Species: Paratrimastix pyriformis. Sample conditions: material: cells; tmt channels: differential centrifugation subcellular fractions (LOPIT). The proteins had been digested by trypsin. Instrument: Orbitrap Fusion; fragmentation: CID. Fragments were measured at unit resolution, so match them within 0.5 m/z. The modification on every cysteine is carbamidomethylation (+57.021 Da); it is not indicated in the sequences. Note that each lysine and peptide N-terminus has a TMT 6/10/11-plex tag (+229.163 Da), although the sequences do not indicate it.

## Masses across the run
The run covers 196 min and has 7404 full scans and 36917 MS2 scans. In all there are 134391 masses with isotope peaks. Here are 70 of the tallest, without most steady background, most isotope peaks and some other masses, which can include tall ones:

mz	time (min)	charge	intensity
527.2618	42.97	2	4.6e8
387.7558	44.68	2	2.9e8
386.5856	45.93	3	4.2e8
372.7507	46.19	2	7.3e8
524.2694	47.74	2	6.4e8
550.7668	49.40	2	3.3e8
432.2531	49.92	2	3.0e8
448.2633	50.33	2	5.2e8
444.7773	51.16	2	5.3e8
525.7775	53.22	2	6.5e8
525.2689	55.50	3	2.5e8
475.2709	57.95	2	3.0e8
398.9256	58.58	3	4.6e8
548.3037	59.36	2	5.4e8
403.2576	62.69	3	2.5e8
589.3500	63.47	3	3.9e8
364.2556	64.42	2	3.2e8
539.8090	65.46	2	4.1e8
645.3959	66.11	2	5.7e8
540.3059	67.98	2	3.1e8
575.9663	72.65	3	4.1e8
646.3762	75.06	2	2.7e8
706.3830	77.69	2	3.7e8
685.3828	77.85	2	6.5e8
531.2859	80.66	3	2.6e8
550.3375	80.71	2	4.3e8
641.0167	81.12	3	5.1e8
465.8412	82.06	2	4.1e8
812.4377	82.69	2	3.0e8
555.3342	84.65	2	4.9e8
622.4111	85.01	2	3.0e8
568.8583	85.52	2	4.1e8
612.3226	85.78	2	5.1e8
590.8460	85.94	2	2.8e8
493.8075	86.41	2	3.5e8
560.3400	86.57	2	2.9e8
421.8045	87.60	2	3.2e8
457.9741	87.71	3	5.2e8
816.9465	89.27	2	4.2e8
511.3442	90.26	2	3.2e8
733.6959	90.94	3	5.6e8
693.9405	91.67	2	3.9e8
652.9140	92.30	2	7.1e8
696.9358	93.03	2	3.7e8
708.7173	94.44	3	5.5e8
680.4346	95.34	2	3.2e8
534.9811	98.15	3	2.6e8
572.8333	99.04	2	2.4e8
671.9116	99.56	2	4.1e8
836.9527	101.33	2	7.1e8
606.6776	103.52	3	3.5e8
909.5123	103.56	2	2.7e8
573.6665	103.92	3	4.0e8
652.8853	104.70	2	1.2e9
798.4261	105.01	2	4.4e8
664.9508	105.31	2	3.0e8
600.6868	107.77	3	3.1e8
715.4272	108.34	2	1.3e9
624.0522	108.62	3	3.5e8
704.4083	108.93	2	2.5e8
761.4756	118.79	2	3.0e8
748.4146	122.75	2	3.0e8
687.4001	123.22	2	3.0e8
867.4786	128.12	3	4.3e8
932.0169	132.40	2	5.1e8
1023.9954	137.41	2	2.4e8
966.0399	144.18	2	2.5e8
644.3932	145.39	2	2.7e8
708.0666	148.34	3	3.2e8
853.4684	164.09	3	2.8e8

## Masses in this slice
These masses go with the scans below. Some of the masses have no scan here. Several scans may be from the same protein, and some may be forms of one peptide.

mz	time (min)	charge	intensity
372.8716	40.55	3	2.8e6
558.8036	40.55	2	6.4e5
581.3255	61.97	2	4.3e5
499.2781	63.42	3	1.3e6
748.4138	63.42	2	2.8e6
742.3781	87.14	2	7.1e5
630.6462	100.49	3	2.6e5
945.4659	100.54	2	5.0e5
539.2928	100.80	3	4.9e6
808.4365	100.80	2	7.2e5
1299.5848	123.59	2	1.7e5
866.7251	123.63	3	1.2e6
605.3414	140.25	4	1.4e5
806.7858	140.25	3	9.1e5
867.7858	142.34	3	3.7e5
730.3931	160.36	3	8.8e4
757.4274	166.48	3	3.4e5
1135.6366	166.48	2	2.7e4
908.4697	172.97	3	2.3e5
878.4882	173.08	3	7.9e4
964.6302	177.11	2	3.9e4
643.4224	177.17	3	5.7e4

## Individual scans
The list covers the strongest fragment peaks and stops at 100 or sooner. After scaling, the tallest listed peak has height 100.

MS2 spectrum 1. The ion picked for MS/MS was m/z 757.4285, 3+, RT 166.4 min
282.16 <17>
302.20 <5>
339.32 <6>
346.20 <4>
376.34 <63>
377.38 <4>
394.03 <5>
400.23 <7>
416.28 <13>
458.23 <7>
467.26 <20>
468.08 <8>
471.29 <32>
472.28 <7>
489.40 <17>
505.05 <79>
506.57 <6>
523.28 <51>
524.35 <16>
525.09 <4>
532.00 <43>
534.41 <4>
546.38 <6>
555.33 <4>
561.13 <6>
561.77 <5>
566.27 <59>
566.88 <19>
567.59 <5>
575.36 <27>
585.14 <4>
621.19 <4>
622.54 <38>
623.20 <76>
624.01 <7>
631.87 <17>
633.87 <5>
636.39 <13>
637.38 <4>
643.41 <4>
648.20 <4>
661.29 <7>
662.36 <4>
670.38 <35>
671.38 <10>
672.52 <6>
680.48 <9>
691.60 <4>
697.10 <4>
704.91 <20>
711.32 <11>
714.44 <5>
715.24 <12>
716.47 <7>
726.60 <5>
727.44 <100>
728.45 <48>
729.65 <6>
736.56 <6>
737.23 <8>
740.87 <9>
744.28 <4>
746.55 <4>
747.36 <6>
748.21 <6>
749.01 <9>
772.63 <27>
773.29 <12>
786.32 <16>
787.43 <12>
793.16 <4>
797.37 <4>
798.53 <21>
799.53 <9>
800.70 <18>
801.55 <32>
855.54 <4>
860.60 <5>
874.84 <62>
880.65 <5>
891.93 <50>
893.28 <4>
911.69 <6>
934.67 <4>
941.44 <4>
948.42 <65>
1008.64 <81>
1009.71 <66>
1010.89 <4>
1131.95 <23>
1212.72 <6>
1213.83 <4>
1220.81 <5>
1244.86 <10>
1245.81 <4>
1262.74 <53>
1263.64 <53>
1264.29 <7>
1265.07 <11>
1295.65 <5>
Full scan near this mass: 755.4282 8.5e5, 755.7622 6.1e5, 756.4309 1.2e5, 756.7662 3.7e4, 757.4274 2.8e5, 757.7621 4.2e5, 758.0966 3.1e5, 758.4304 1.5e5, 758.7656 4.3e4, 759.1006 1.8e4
Top hit: GLAPFAM[+15.9949]ESLPLAGFFK (0.99)
Protein: DExH-box ATP-dependent RNA helicase DExH5 (PAPYR_2086, A0ABQ8UQR5)
Fragment ions:
ion	m/z
y1	376.34
y1 isotope	377.38
b2	400.23
b7 2+	467.26
b3	471.29
b3 isotope	472.28
y7 2+	505.05
y2	523.28
y2 isotope	524.35
b8 2+	532.00
b9-H2O 2+	566.27
b9 2+	575.36
b10 2+	631.87
y3	670.38
y3 isotope	671.38
b11 2+	680.48
y4	727.44
y4 isotope	728.45
b12 2+	737.23
b13 2+	772.63
y5	798.53
y5 isotope	799.53
b15 2+	874.84
y6	911.69
b16 2+	948.42
y7	1008.64
y7 isotope	1009.71
b10	1262.74
b10 isotope	1263.64

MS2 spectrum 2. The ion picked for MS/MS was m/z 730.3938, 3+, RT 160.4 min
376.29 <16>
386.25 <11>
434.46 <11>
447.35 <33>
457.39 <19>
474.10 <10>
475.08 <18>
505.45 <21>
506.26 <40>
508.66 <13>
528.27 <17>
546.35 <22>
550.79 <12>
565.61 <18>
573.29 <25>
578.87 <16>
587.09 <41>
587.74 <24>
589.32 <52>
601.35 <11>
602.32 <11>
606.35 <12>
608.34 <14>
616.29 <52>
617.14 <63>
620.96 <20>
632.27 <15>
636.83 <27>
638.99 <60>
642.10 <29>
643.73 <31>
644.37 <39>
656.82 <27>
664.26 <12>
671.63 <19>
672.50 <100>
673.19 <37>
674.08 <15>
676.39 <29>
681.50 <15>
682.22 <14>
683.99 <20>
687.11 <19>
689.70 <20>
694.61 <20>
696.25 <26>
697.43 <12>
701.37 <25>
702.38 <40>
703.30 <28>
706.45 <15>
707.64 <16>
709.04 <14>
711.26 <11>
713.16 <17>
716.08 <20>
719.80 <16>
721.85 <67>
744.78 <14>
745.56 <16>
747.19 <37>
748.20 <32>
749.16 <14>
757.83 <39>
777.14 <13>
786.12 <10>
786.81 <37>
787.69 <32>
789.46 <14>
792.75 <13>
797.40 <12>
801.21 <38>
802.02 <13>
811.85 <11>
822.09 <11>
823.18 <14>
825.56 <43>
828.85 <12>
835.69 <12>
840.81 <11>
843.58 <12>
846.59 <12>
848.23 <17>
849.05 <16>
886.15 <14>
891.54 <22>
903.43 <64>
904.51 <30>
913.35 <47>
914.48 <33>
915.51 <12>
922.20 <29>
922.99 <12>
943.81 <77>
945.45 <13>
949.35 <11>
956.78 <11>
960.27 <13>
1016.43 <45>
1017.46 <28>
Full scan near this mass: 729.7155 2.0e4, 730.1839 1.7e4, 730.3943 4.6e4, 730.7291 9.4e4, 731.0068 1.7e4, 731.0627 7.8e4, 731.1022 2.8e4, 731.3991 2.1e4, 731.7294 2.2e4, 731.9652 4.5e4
Top hit: LPFDPNPYLGVMAQIER (0.99)
Protein: DExH-box ATP-dependent RNA helicase DExH5 (PAPYR_2086, A0ABQ8UQR5)
Fragment ions:
ion	m/z
y9 2+	508.66
b8 2+ or b3	587.09
y5	616.29
y11 2+	638.99
b9 2+	643.73
b10 2+	672.50
b4	702.38
b11 2+	721.85
y6	747.19
y8	903.43
y8 isotope	904.51
b6	913.35
b6 isotope	914.48
b15 2+	943.81
y9	1016.43
y9 isotope	1017.46

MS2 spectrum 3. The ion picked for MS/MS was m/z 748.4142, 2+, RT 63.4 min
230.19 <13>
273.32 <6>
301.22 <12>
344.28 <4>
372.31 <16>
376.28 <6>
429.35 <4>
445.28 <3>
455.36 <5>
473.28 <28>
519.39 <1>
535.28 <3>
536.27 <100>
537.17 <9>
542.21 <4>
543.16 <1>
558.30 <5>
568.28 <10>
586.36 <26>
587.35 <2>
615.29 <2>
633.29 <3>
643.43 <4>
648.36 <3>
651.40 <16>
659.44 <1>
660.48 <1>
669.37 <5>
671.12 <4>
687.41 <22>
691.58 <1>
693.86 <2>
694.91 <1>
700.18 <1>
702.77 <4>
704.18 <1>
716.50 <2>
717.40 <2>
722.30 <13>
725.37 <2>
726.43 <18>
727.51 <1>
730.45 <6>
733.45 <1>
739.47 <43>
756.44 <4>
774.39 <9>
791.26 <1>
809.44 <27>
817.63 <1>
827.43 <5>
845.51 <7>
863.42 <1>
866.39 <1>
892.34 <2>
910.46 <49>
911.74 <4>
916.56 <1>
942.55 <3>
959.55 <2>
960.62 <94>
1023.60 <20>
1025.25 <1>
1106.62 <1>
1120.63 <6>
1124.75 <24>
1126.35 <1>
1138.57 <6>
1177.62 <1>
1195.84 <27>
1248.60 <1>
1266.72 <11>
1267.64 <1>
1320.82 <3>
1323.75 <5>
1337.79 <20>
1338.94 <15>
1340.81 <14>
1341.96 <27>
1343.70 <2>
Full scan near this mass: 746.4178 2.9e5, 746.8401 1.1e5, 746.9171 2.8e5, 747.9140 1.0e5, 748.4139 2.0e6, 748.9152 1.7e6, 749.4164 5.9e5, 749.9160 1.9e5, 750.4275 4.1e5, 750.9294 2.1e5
Top hit: AATITSADCK (0.99)
Protein: DExH-box ATP-dependent RNA helicase DExH5 (PAPYR_2086, A0ABQ8UQR5)
Fragment ions:
ion	m/z
a1	273.32
b1	301.22
a2	344.28
b2	372.31
y1	376.28
a3	445.28
b3-H2O	455.36
b3	473.28
y2	536.27
y2 isotope	537.17
a4	558.30
b4-H2O	568.28
b4	586.36
b4 isotope	587.35
y3-H2O	633.29
y3	651.40
b5-H2O	669.37
b5	687.41
y4	722.30
parent-H2O 2+	739.47
b6-H2O	756.44
b6	774.39
y5	809.44
b7-H2O	827.43
b7	845.51
y6	910.46
b8-H2O	942.55
b8	960.62
y7	1023.60
b9	1120.63
y8	1124.75

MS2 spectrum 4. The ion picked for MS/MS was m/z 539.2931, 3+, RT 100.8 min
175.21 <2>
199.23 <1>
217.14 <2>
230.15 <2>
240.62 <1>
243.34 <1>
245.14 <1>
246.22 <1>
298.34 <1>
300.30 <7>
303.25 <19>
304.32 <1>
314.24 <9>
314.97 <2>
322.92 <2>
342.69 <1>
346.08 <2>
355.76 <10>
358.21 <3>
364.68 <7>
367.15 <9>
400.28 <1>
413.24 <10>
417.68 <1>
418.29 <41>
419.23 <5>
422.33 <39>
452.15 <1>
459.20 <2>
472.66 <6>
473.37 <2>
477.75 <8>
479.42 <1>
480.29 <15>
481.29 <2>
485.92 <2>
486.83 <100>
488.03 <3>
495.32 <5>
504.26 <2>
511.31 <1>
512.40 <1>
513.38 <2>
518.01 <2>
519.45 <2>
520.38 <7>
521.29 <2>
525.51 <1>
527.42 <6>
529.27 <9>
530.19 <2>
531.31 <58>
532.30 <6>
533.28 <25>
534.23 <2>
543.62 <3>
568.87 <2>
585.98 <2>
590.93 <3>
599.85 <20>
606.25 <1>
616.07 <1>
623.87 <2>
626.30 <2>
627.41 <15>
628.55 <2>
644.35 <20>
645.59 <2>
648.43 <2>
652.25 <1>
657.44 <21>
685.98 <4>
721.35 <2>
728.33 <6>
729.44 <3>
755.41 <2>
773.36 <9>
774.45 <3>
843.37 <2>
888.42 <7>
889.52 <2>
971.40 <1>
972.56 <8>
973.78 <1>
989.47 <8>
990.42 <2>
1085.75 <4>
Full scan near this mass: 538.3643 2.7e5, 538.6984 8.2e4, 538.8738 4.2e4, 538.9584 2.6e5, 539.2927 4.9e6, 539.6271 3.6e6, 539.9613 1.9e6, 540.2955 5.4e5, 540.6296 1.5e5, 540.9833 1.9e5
Top hit: HLFTDELLDGAR (0.99)
Protein: 6-phosphogluconate dehydrogenase, decarboxylating (PAPYR_3116, A0ABQ8UR16)
Fragment ions:
ion	m/z
y1	175.21
y3	303.25
b3 2+ or y6-NH3 2+	314.24
b4-H2O 2+	355.76
b4 2+	364.68
b1	367.15
b5-H2O 2+	413.24
y4	418.29
y4 isotope	419.23
b5 2+	422.33
b6-H2O 2+	477.75
b2	480.29
b2 isotope	481.29
b6 2+	486.83
y9 2+	495.32
y5	531.31
y5 isotope	532.30
parent-H2O 3+	533.28
b8 2+	599.85
b3	627.41
b3 isotope	628.55
y6	644.35
b9 2+	657.44
b10 2+	685.98
b11 2+	721.35
b4	728.33
b4 isotope	729.44
y7	773.36
y7 isotope	774.45
b5	843.37
y8	888.42
y8 isotope	889.52
b6	972.56
y9	989.47
y9 isotope	990.42

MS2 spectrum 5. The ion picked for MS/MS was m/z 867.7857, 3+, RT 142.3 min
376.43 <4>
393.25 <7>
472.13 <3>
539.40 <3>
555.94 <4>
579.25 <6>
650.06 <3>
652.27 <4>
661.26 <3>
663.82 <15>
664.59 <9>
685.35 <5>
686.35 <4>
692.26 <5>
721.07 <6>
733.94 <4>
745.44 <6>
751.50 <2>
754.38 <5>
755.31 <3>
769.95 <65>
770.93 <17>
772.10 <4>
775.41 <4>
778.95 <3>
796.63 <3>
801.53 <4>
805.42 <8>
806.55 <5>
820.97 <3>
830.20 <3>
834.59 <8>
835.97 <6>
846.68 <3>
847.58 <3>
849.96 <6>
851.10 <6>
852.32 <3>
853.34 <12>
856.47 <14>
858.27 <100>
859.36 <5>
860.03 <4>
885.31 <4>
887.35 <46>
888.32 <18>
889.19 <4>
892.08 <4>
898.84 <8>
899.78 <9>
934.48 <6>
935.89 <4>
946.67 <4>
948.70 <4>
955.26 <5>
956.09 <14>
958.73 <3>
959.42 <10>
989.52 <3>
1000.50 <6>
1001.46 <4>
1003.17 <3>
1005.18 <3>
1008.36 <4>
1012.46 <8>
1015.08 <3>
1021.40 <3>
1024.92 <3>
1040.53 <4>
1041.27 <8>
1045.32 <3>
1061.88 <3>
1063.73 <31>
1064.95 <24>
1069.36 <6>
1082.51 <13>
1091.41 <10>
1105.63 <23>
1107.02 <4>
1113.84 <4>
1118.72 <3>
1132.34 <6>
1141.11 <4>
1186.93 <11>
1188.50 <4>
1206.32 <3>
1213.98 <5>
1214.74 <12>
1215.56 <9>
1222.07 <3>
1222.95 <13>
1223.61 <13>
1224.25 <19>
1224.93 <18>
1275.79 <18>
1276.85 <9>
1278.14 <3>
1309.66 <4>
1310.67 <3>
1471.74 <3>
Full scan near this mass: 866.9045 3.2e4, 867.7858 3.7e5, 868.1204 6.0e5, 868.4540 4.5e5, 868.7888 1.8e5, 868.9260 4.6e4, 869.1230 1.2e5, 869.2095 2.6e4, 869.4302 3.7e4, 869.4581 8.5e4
Top hit: YYESDLLGRPDEELLGTVFR (0.99)
Protein: TBC1 domain family member 14 (PAPYR_9413, A0ABQ8U8H2)
Fragment ions:
ion	m/z
b1	393.25
b9 2+	663.82
b3	685.35
b11 2+	769.95
y14 2+	801.53
y7	805.42
y7 isotope	806.55
b12 2+	834.59
y15 2+	858.27
b5	887.35
b5 isotope	888.32
b13 2+	898.84
y17 2+	959.42
b6	1000.50
b6 isotope	1001.46
b15 2+	1012.46
y9	1063.73
b17-H2O 2+ or b17-NH3 2+	1082.51
b17 2+	1091.41
y11	1275.79
y11 isotope	1276.85

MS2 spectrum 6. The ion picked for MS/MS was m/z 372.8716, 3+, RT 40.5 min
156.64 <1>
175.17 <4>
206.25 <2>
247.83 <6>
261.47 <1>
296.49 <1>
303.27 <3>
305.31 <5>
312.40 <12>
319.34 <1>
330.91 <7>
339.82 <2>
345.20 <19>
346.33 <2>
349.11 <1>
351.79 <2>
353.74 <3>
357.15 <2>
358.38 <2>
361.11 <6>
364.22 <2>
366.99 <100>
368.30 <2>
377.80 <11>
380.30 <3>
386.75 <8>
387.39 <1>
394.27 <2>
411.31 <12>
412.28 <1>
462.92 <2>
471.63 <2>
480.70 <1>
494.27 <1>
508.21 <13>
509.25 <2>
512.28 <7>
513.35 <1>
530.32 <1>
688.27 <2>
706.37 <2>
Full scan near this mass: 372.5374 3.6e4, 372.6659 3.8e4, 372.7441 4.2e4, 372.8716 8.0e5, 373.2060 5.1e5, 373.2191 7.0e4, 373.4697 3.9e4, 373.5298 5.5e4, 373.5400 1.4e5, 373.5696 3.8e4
Top hit: DYPTVHR (0.99)
Protein: Enhancer of rudimentary family protein (PAPYR_3763, A0ABQ8ULH1)
Fragment ions:
ion	m/z
y1	175.17
y5 2+	305.31
b1	345.20
b4 2+	353.74
parent-H2O 3+	366.99
y6-H2O 2+	377.80
y6 2+	386.75
y3	411.31
y3 isotope	412.28
b2	508.21
b2 isotope	509.25
y4	512.28
y4 isotope	513.35
b4	706.37

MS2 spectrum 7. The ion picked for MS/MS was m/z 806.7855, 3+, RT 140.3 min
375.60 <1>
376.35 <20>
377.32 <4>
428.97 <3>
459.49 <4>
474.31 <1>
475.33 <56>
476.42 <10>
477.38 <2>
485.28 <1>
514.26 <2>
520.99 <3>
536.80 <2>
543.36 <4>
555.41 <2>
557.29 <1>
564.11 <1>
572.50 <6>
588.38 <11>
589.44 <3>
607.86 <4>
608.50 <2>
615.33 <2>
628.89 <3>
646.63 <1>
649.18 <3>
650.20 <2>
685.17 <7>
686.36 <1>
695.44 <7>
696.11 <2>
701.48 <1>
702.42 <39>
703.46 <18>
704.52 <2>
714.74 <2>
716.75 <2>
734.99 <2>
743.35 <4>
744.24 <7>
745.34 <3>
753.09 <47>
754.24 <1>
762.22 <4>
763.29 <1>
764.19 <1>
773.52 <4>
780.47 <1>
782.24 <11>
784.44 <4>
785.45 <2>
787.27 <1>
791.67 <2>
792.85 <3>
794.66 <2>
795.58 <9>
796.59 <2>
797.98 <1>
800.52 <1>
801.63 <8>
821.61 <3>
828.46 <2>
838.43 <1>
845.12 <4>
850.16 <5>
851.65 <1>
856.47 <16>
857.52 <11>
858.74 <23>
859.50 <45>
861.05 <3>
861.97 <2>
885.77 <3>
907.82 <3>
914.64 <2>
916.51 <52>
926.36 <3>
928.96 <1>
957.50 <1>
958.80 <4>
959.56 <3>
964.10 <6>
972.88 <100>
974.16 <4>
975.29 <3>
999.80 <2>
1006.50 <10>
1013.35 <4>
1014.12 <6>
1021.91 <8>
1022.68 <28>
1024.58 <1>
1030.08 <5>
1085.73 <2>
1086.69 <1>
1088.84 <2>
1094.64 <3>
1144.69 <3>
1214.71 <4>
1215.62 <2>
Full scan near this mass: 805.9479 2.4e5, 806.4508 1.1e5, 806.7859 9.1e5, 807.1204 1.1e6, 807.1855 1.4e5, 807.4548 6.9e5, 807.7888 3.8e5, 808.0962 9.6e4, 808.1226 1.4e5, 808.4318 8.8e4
Top hit: FHTQLPSSFDDLVNIVK (0.99)
Protein: Leucine Rich Repeat protein (PAPYR_10877, A0ABQ8U987)
Fragment ions:
ion	m/z
y1	376.35
y2	475.33
y2 isotope	476.42
b2	514.26
y3	588.38
y3 isotope	589.44
b3	615.33
b10 2+	695.44
y4	702.42
y4 isotope	703.46
b4	743.35
b11 2+	753.09
y12 2+	782.24
y5	801.63
b5	856.47
b5 isotope	857.52
b13 2+	858.74
y6	914.64
b15 2+	972.88
y8	1144.69

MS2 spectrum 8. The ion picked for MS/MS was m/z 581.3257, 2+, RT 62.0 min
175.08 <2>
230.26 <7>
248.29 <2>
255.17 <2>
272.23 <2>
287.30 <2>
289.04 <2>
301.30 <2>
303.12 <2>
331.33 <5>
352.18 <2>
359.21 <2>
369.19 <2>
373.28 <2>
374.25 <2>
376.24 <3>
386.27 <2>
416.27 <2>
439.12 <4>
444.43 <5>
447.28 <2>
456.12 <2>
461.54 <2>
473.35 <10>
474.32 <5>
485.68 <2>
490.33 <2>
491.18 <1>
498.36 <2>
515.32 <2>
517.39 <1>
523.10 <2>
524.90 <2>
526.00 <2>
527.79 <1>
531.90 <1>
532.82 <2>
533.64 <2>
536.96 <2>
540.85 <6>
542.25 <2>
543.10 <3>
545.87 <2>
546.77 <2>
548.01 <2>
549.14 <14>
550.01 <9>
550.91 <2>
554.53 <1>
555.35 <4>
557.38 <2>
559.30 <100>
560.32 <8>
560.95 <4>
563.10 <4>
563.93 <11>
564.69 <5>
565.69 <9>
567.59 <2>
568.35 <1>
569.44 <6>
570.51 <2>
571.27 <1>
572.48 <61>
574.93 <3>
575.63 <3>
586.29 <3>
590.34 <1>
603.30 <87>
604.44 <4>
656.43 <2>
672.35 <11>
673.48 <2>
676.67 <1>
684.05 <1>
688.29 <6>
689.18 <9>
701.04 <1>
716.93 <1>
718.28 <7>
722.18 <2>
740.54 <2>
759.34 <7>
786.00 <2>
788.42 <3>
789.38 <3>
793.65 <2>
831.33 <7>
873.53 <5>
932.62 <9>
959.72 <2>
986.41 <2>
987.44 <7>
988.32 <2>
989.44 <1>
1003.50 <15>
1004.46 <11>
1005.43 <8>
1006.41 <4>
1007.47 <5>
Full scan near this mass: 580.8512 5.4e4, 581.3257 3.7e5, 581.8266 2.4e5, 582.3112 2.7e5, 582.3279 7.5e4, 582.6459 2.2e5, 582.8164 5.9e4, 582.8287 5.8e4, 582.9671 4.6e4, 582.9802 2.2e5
Top hit: TLDLSNNR (0.99)
Protein: Leucine Rich Repeat protein (PAPYR_10877, A0ABQ8U987)
Fragment ions:
ion	m/z
y2	289.04
a1	303.12
b3	559.30
b3 isotope	560.32
parent-H2O 2+	572.48
y5-NH3	586.29
y5	603.30
y5 isotope	604.44
b4	672.35
b4 isotope	673.48
y6	718.28
b5	759.34
y7	831.33
b6	873.53
b7	987.44
b7 isotope	988.32

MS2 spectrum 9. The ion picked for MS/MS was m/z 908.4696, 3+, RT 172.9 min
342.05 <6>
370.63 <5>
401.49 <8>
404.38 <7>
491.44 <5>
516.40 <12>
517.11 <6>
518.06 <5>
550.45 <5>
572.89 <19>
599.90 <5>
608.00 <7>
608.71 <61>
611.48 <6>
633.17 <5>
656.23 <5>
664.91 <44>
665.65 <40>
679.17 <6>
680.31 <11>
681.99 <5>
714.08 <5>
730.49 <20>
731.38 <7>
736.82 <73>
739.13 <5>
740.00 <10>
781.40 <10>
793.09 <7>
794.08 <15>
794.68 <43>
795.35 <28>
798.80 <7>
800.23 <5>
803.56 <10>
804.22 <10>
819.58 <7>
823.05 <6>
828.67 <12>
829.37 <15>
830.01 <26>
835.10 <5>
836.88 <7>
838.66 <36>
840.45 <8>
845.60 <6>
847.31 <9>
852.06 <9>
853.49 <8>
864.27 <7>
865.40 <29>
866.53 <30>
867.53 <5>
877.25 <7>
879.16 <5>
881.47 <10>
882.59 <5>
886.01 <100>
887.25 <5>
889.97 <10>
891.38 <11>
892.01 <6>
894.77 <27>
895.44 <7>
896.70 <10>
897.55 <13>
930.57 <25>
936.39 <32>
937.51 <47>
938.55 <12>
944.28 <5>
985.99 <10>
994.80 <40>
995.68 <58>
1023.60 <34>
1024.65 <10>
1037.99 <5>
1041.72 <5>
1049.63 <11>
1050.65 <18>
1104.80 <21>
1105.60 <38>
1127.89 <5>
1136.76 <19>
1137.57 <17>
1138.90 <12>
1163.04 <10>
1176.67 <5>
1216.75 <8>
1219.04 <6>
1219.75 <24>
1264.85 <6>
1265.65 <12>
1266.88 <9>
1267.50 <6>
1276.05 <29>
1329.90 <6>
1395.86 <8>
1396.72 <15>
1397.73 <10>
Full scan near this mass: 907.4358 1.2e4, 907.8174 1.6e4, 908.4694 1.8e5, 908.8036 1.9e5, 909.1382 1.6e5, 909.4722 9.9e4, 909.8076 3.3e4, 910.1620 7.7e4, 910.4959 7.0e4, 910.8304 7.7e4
Top hit: VTHN[+0.9840]GIEYAIMQSLAEGYDILR (0.90)
Protein: 6-phosphogluconate dehydrogenase, decarboxylating (PAPYR_3116, A0ABQ8UR16)
Fragment ions:
ion	m/z
y3	401.49
b7 2+	491.44
y4	516.40
b8 2+	572.89
b9 2+	608.71
y11 2+	633.17
b10 2+	664.91
b11 2+	730.49
b12 2+	794.68
y7	865.40
b14 2+	894.77
y8 or y16 2+	936.39
b16 2+	994.80
y9	1049.63
b18 2+	1104.80
y10	1136.76
y10 isotope	1137.57
y11	1264.85
y12	1395.86

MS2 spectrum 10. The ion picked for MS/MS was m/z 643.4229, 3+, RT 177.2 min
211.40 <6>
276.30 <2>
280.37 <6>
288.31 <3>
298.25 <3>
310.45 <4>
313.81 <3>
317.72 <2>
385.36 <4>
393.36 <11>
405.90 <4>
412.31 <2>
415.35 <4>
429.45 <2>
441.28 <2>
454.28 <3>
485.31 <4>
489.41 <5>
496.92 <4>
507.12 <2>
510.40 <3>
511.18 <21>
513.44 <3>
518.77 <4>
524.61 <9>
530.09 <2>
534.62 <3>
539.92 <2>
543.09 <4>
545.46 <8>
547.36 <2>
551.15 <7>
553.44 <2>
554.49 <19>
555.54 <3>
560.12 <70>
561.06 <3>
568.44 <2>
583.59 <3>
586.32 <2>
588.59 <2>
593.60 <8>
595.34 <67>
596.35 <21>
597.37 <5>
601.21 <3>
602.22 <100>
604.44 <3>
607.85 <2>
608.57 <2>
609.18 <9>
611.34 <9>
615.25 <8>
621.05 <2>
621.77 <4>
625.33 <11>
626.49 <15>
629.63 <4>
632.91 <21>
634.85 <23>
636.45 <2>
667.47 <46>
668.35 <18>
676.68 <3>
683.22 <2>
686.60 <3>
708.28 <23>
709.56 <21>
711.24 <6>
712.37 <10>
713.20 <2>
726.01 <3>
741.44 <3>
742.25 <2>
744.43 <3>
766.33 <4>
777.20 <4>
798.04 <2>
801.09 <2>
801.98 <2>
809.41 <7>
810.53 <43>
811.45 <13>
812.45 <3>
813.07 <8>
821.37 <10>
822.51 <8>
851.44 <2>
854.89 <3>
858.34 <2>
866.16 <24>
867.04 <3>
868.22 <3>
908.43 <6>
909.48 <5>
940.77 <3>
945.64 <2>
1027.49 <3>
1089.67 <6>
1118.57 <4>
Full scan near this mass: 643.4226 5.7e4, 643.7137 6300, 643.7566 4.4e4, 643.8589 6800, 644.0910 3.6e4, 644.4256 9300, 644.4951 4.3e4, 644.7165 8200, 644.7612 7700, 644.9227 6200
Top hit: AISPIVPLSIIPLPLR (0.99)
Protein: Uncharacterized protein (PAPYR_6370, A0ABQ8UFC1)
Fragment ions:
ion	m/z
y9 2+ or b8 2+	511.18
b9-H2O 2+	545.46
b9 2+	554.49
y10 2+	560.12
y5	595.34
y5 isotope	596.35
b10-H2O 2+	602.22
y11 2+	609.18
b10 2+	611.34
b11 2+	667.47
y6	708.28
b5	711.24
b6	810.53
b6 isotope	811.45
y7	821.37
y8	908.43
y10	1118.57

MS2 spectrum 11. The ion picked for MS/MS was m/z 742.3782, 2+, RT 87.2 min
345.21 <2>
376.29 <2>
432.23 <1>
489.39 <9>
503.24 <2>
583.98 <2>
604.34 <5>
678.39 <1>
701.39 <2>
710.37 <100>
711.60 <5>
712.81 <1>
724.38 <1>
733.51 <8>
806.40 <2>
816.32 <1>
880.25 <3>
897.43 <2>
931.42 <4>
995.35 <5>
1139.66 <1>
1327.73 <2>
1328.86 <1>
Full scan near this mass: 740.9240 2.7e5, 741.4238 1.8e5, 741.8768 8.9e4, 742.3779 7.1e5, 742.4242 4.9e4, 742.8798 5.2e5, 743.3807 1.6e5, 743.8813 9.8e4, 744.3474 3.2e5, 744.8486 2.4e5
Top hit: DWM[+15.9949]SDDLK (0.99)
Protein: 6-phosphogluconate dehydrogenase, decarboxylating (PAPYR_3116, A0ABQ8UR16)
Fragment ions:
ion	m/z
b1	345.21
y1	376.29
y2	489.39
y3	604.34
y4-H2O	701.39
parent-H2O 2+	733.51
b5	880.25
b6	995.35

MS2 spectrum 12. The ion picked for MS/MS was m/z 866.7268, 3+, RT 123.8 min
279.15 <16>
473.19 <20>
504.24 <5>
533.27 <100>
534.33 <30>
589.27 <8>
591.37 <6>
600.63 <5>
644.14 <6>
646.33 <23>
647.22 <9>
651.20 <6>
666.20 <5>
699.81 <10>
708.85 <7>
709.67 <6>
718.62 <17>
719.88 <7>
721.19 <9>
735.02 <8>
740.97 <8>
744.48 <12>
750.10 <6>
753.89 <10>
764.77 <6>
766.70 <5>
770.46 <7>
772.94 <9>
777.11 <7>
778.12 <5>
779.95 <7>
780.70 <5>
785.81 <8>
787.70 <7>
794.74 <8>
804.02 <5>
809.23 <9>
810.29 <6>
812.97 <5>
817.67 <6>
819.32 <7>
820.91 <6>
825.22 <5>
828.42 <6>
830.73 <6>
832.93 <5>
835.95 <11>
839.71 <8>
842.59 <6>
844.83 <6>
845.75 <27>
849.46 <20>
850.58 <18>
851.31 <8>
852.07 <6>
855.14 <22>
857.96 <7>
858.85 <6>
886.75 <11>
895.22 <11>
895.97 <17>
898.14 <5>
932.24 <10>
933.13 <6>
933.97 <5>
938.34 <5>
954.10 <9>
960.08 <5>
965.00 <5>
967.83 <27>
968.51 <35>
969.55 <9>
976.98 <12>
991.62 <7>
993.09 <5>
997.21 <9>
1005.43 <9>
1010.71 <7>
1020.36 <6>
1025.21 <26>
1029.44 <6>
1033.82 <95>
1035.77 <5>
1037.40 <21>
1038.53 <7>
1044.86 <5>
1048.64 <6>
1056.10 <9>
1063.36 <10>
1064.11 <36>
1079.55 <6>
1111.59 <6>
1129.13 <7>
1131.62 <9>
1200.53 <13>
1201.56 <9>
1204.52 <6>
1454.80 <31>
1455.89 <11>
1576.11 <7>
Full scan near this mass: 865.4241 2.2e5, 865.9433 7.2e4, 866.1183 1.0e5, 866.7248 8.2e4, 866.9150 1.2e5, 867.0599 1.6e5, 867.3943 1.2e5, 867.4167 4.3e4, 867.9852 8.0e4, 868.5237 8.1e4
Top hit: DCCCLVYSEATNSYLPFNR (0.99)
Protein: Enhancer of rudimentary family protein (PAPYR_3763, A0ABQ8ULH1)
Fragment ions:
ion	m/z
y4	533.27
y4 isotope	534.33
y5	646.33
y12 2+ or b9-H2O 2+	699.81
b9 2+	708.85
b10 2+	744.48
b11-H2O 2+	785.81
b11 2+	794.74
b4	825.22
b13 2+	895.22
b5	938.34
b14-H2O 2+ or y16 2+	967.83
b14 2+	976.98
b15 2+	1033.82
b6	1037.40
y9	1111.59
b7	1200.53
b7 isotope	1201.56

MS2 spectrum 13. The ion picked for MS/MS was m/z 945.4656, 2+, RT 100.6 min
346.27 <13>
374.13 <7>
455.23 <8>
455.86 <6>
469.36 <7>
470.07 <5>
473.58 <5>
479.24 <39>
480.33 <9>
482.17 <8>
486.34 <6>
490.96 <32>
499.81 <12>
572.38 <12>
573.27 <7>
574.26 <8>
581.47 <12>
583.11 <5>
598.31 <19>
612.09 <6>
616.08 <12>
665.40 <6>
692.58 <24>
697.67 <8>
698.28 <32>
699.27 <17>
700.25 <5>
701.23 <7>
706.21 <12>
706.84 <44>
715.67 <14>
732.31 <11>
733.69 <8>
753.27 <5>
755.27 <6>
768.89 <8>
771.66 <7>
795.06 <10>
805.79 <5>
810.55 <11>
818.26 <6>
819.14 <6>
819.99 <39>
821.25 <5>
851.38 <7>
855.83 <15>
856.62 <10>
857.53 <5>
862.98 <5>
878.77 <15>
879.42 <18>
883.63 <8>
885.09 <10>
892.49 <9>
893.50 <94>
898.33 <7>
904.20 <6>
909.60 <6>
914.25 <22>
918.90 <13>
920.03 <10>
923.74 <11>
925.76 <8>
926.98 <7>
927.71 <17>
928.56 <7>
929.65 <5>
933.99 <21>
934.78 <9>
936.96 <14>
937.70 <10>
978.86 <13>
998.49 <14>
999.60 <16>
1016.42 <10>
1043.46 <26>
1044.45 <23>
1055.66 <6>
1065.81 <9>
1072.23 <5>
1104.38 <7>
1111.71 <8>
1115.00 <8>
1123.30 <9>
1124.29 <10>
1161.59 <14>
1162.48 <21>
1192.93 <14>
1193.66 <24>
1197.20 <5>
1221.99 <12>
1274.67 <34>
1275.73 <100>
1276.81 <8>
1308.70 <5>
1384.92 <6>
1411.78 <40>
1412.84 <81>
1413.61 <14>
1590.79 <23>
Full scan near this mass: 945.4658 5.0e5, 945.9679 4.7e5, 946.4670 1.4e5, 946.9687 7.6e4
Top hit: APANDGATAYLHPEFS (0.98)
Protein: Leucine Rich Repeat protein (PAPYR_10877, A0ABQ8U987)
Fragment ions:
ion	m/z
b3	469.36
y4	479.24
y4 isotope	480.33
y8 2+	482.17
y5-H2O	598.31
b5	698.28
b5 isotope	699.27
b12 2+	706.84
y7	892.49
b8-H2O	909.60
b9	998.49
b10	1161.59
b11	1274.67
b12	1411.78

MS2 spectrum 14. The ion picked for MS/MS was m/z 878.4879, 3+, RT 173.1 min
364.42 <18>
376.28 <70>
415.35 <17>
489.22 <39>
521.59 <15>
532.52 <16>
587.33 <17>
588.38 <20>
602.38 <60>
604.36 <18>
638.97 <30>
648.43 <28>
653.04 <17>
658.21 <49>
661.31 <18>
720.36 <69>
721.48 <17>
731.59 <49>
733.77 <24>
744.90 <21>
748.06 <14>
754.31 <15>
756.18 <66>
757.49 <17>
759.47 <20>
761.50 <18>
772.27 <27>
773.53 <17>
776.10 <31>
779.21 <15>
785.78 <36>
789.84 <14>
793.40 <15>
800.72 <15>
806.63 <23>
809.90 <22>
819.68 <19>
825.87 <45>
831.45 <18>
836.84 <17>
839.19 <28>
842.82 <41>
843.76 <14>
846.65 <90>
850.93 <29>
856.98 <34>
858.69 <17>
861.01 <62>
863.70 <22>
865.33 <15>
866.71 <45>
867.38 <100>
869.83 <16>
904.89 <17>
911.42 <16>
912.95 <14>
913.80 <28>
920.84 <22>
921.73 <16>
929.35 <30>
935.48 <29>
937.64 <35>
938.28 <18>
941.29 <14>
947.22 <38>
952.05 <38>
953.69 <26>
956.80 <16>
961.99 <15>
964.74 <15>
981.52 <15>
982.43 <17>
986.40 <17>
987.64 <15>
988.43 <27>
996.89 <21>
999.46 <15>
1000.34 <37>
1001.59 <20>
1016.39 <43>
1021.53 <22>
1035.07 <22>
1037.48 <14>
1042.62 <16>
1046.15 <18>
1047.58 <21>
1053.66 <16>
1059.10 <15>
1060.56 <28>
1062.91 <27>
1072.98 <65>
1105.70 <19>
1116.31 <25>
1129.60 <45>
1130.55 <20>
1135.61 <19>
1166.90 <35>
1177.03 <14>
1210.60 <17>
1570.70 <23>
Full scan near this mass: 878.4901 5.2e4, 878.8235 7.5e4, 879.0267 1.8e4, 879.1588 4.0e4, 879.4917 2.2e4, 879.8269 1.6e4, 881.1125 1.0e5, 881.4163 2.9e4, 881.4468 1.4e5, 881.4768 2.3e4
Top hit: STVELSTIM[+15.9949]SYIQGFEILK (0.99)
Protein: 6-phosphogluconate dehydrogenase, decarboxylating (PAPYR_3116, A0ABQ8UR16)
Fragment ions:
ion	m/z
y1	376.28
y2 or a3	489.22
y7 2+	532.52
y3	602.38
b9 2+	604.36
b10-H2O 2+	638.97
b11-H2O 2+	720.36
y4	731.59
b5	759.47
b12 2+	785.78
b6	846.65
y6	935.48
y14 2+	938.28
b15 2+	952.05
b16 2+	1016.39
b8-H2O	1042.62
y16 2+	1059.10
b8	1060.56
b17 2+	1072.98
b18 2+	1129.60
b12	1570.70

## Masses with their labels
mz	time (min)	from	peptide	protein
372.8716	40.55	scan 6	DYPTVHR	Enhancer of rudimentary family protein (A0ABQ8ULH1)
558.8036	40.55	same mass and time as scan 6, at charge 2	DYPTVHR	Enhancer of rudimentary family protein (A0ABQ8ULH1)
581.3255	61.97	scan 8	TLDLSNNR	Leucine Rich Repeat protein (A0ABQ8U987)
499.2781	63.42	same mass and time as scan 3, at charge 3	AATITSADCK	DExH-box ATP-dependent RNA helicase DExH5 (A0ABQ8UQR5)
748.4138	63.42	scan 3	AATITSADCK	DExH-box ATP-dependent RNA helicase DExH5 (A0ABQ8UQR5)
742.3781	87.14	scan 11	DWM[+15.9949]SDDLK	6-phosphogluconate dehydrogenase, decarboxylating (A0ABQ8UR16)
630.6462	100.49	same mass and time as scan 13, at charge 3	APANDGATAYLHPEFS	Leucine Rich Repeat protein (A0ABQ8U987)
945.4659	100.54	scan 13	APANDGATAYLHPEFS	Leucine Rich Repeat protein (A0ABQ8U987)
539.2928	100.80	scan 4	HLFTDELLDGAR	6-phosphogluconate dehydrogenase, decarboxylating (A0ABQ8UR16)
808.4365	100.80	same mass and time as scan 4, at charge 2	HLFTDELLDGAR	6-phosphogluconate dehydrogenase, decarboxylating (A0ABQ8UR16)
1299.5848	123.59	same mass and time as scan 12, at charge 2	DCCCLVYSEATNSYLPFNR	Enhancer of rudimentary family protein (A0ABQ8ULH1)
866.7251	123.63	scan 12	DCCCLVYSEATNSYLPFNR	Enhancer of rudimentary family protein (A0ABQ8ULH1)
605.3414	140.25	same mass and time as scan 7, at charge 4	FHTQLPSSFDDLVNIVK	Leucine Rich Repeat protein (A0ABQ8U987)
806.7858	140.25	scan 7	FHTQLPSSFDDLVNIVK	Leucine Rich Repeat protein (A0ABQ8U987)
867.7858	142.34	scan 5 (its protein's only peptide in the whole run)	YYESDLLGRPDEELLGTVFR	TBC1 domain family member 14 (A0ABQ8U8H2) (rests on one peptide)
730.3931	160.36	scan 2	LPFDPNPYLGVMAQIER	DExH-box ATP-dependent RNA helicase DExH5 (A0ABQ8UQR5)
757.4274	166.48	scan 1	GLAPFAM[+15.9949]ESLPLAGFFK	DExH-box ATP-dependent RNA helicase DExH5 (A0ABQ8UQR5)
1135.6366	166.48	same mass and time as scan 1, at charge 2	GLAPFAM[+15.9949]ESLPLAGFFK	DExH-box ATP-dependent RNA helicase DExH5 (A0ABQ8UQR5)
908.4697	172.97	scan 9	VTHN[+0.9840]GIEYAIMQSLAEGYDILR	6-phosphogluconate dehydrogenase, decarboxylating (A0ABQ8UR16)
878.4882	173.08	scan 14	STVELSTIM[+15.9949]SYIQGFEILK	6-phosphogluconate dehydrogenase, decarboxylating (A0ABQ8UR16)
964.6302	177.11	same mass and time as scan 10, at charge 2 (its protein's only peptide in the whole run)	AISPIVPLSIIPLPLR	Uncharacterized protein (A0ABQ8UFC1) (rests on one peptide)
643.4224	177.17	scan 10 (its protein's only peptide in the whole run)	AISPIVPLSIIPLPLR	Uncharacterized protein (A0ABQ8UFC1) (rests on one peptide)

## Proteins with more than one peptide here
- Scans 1, 2 and 3: 3 peptides of DExH-box ATP-dependent RNA helicase DExH5 (PAPYR_2086, A0ABQ8UQR5). These scans cover residues 376-392, 2085-2094 and 2147-2163 of its 2582 residues.
- Scans 4, 9, 11 and 14: 4 peptides of 6-phosphogluconate dehydrogenase, decarboxylating (PAPYR_3116, A0ABQ8UR16). These scans cover residues 357-378, 502-520 and 564-583 of its 651 residues.
- Scans 6 and 12: 2 peptides of Enhancer of rudimentary family protein (PAPYR_3763, A0ABQ8ULH1). These scans cover residues 29-35 and 73-91 of its 164 residues.
- Scans 7, 8 and 13: 3 peptides of Leucine Rich Repeat protein (PAPYR_10877, A0ABQ8U987). These scans cover residues 92-99, 173-189 and 356-371 of its 371 residues.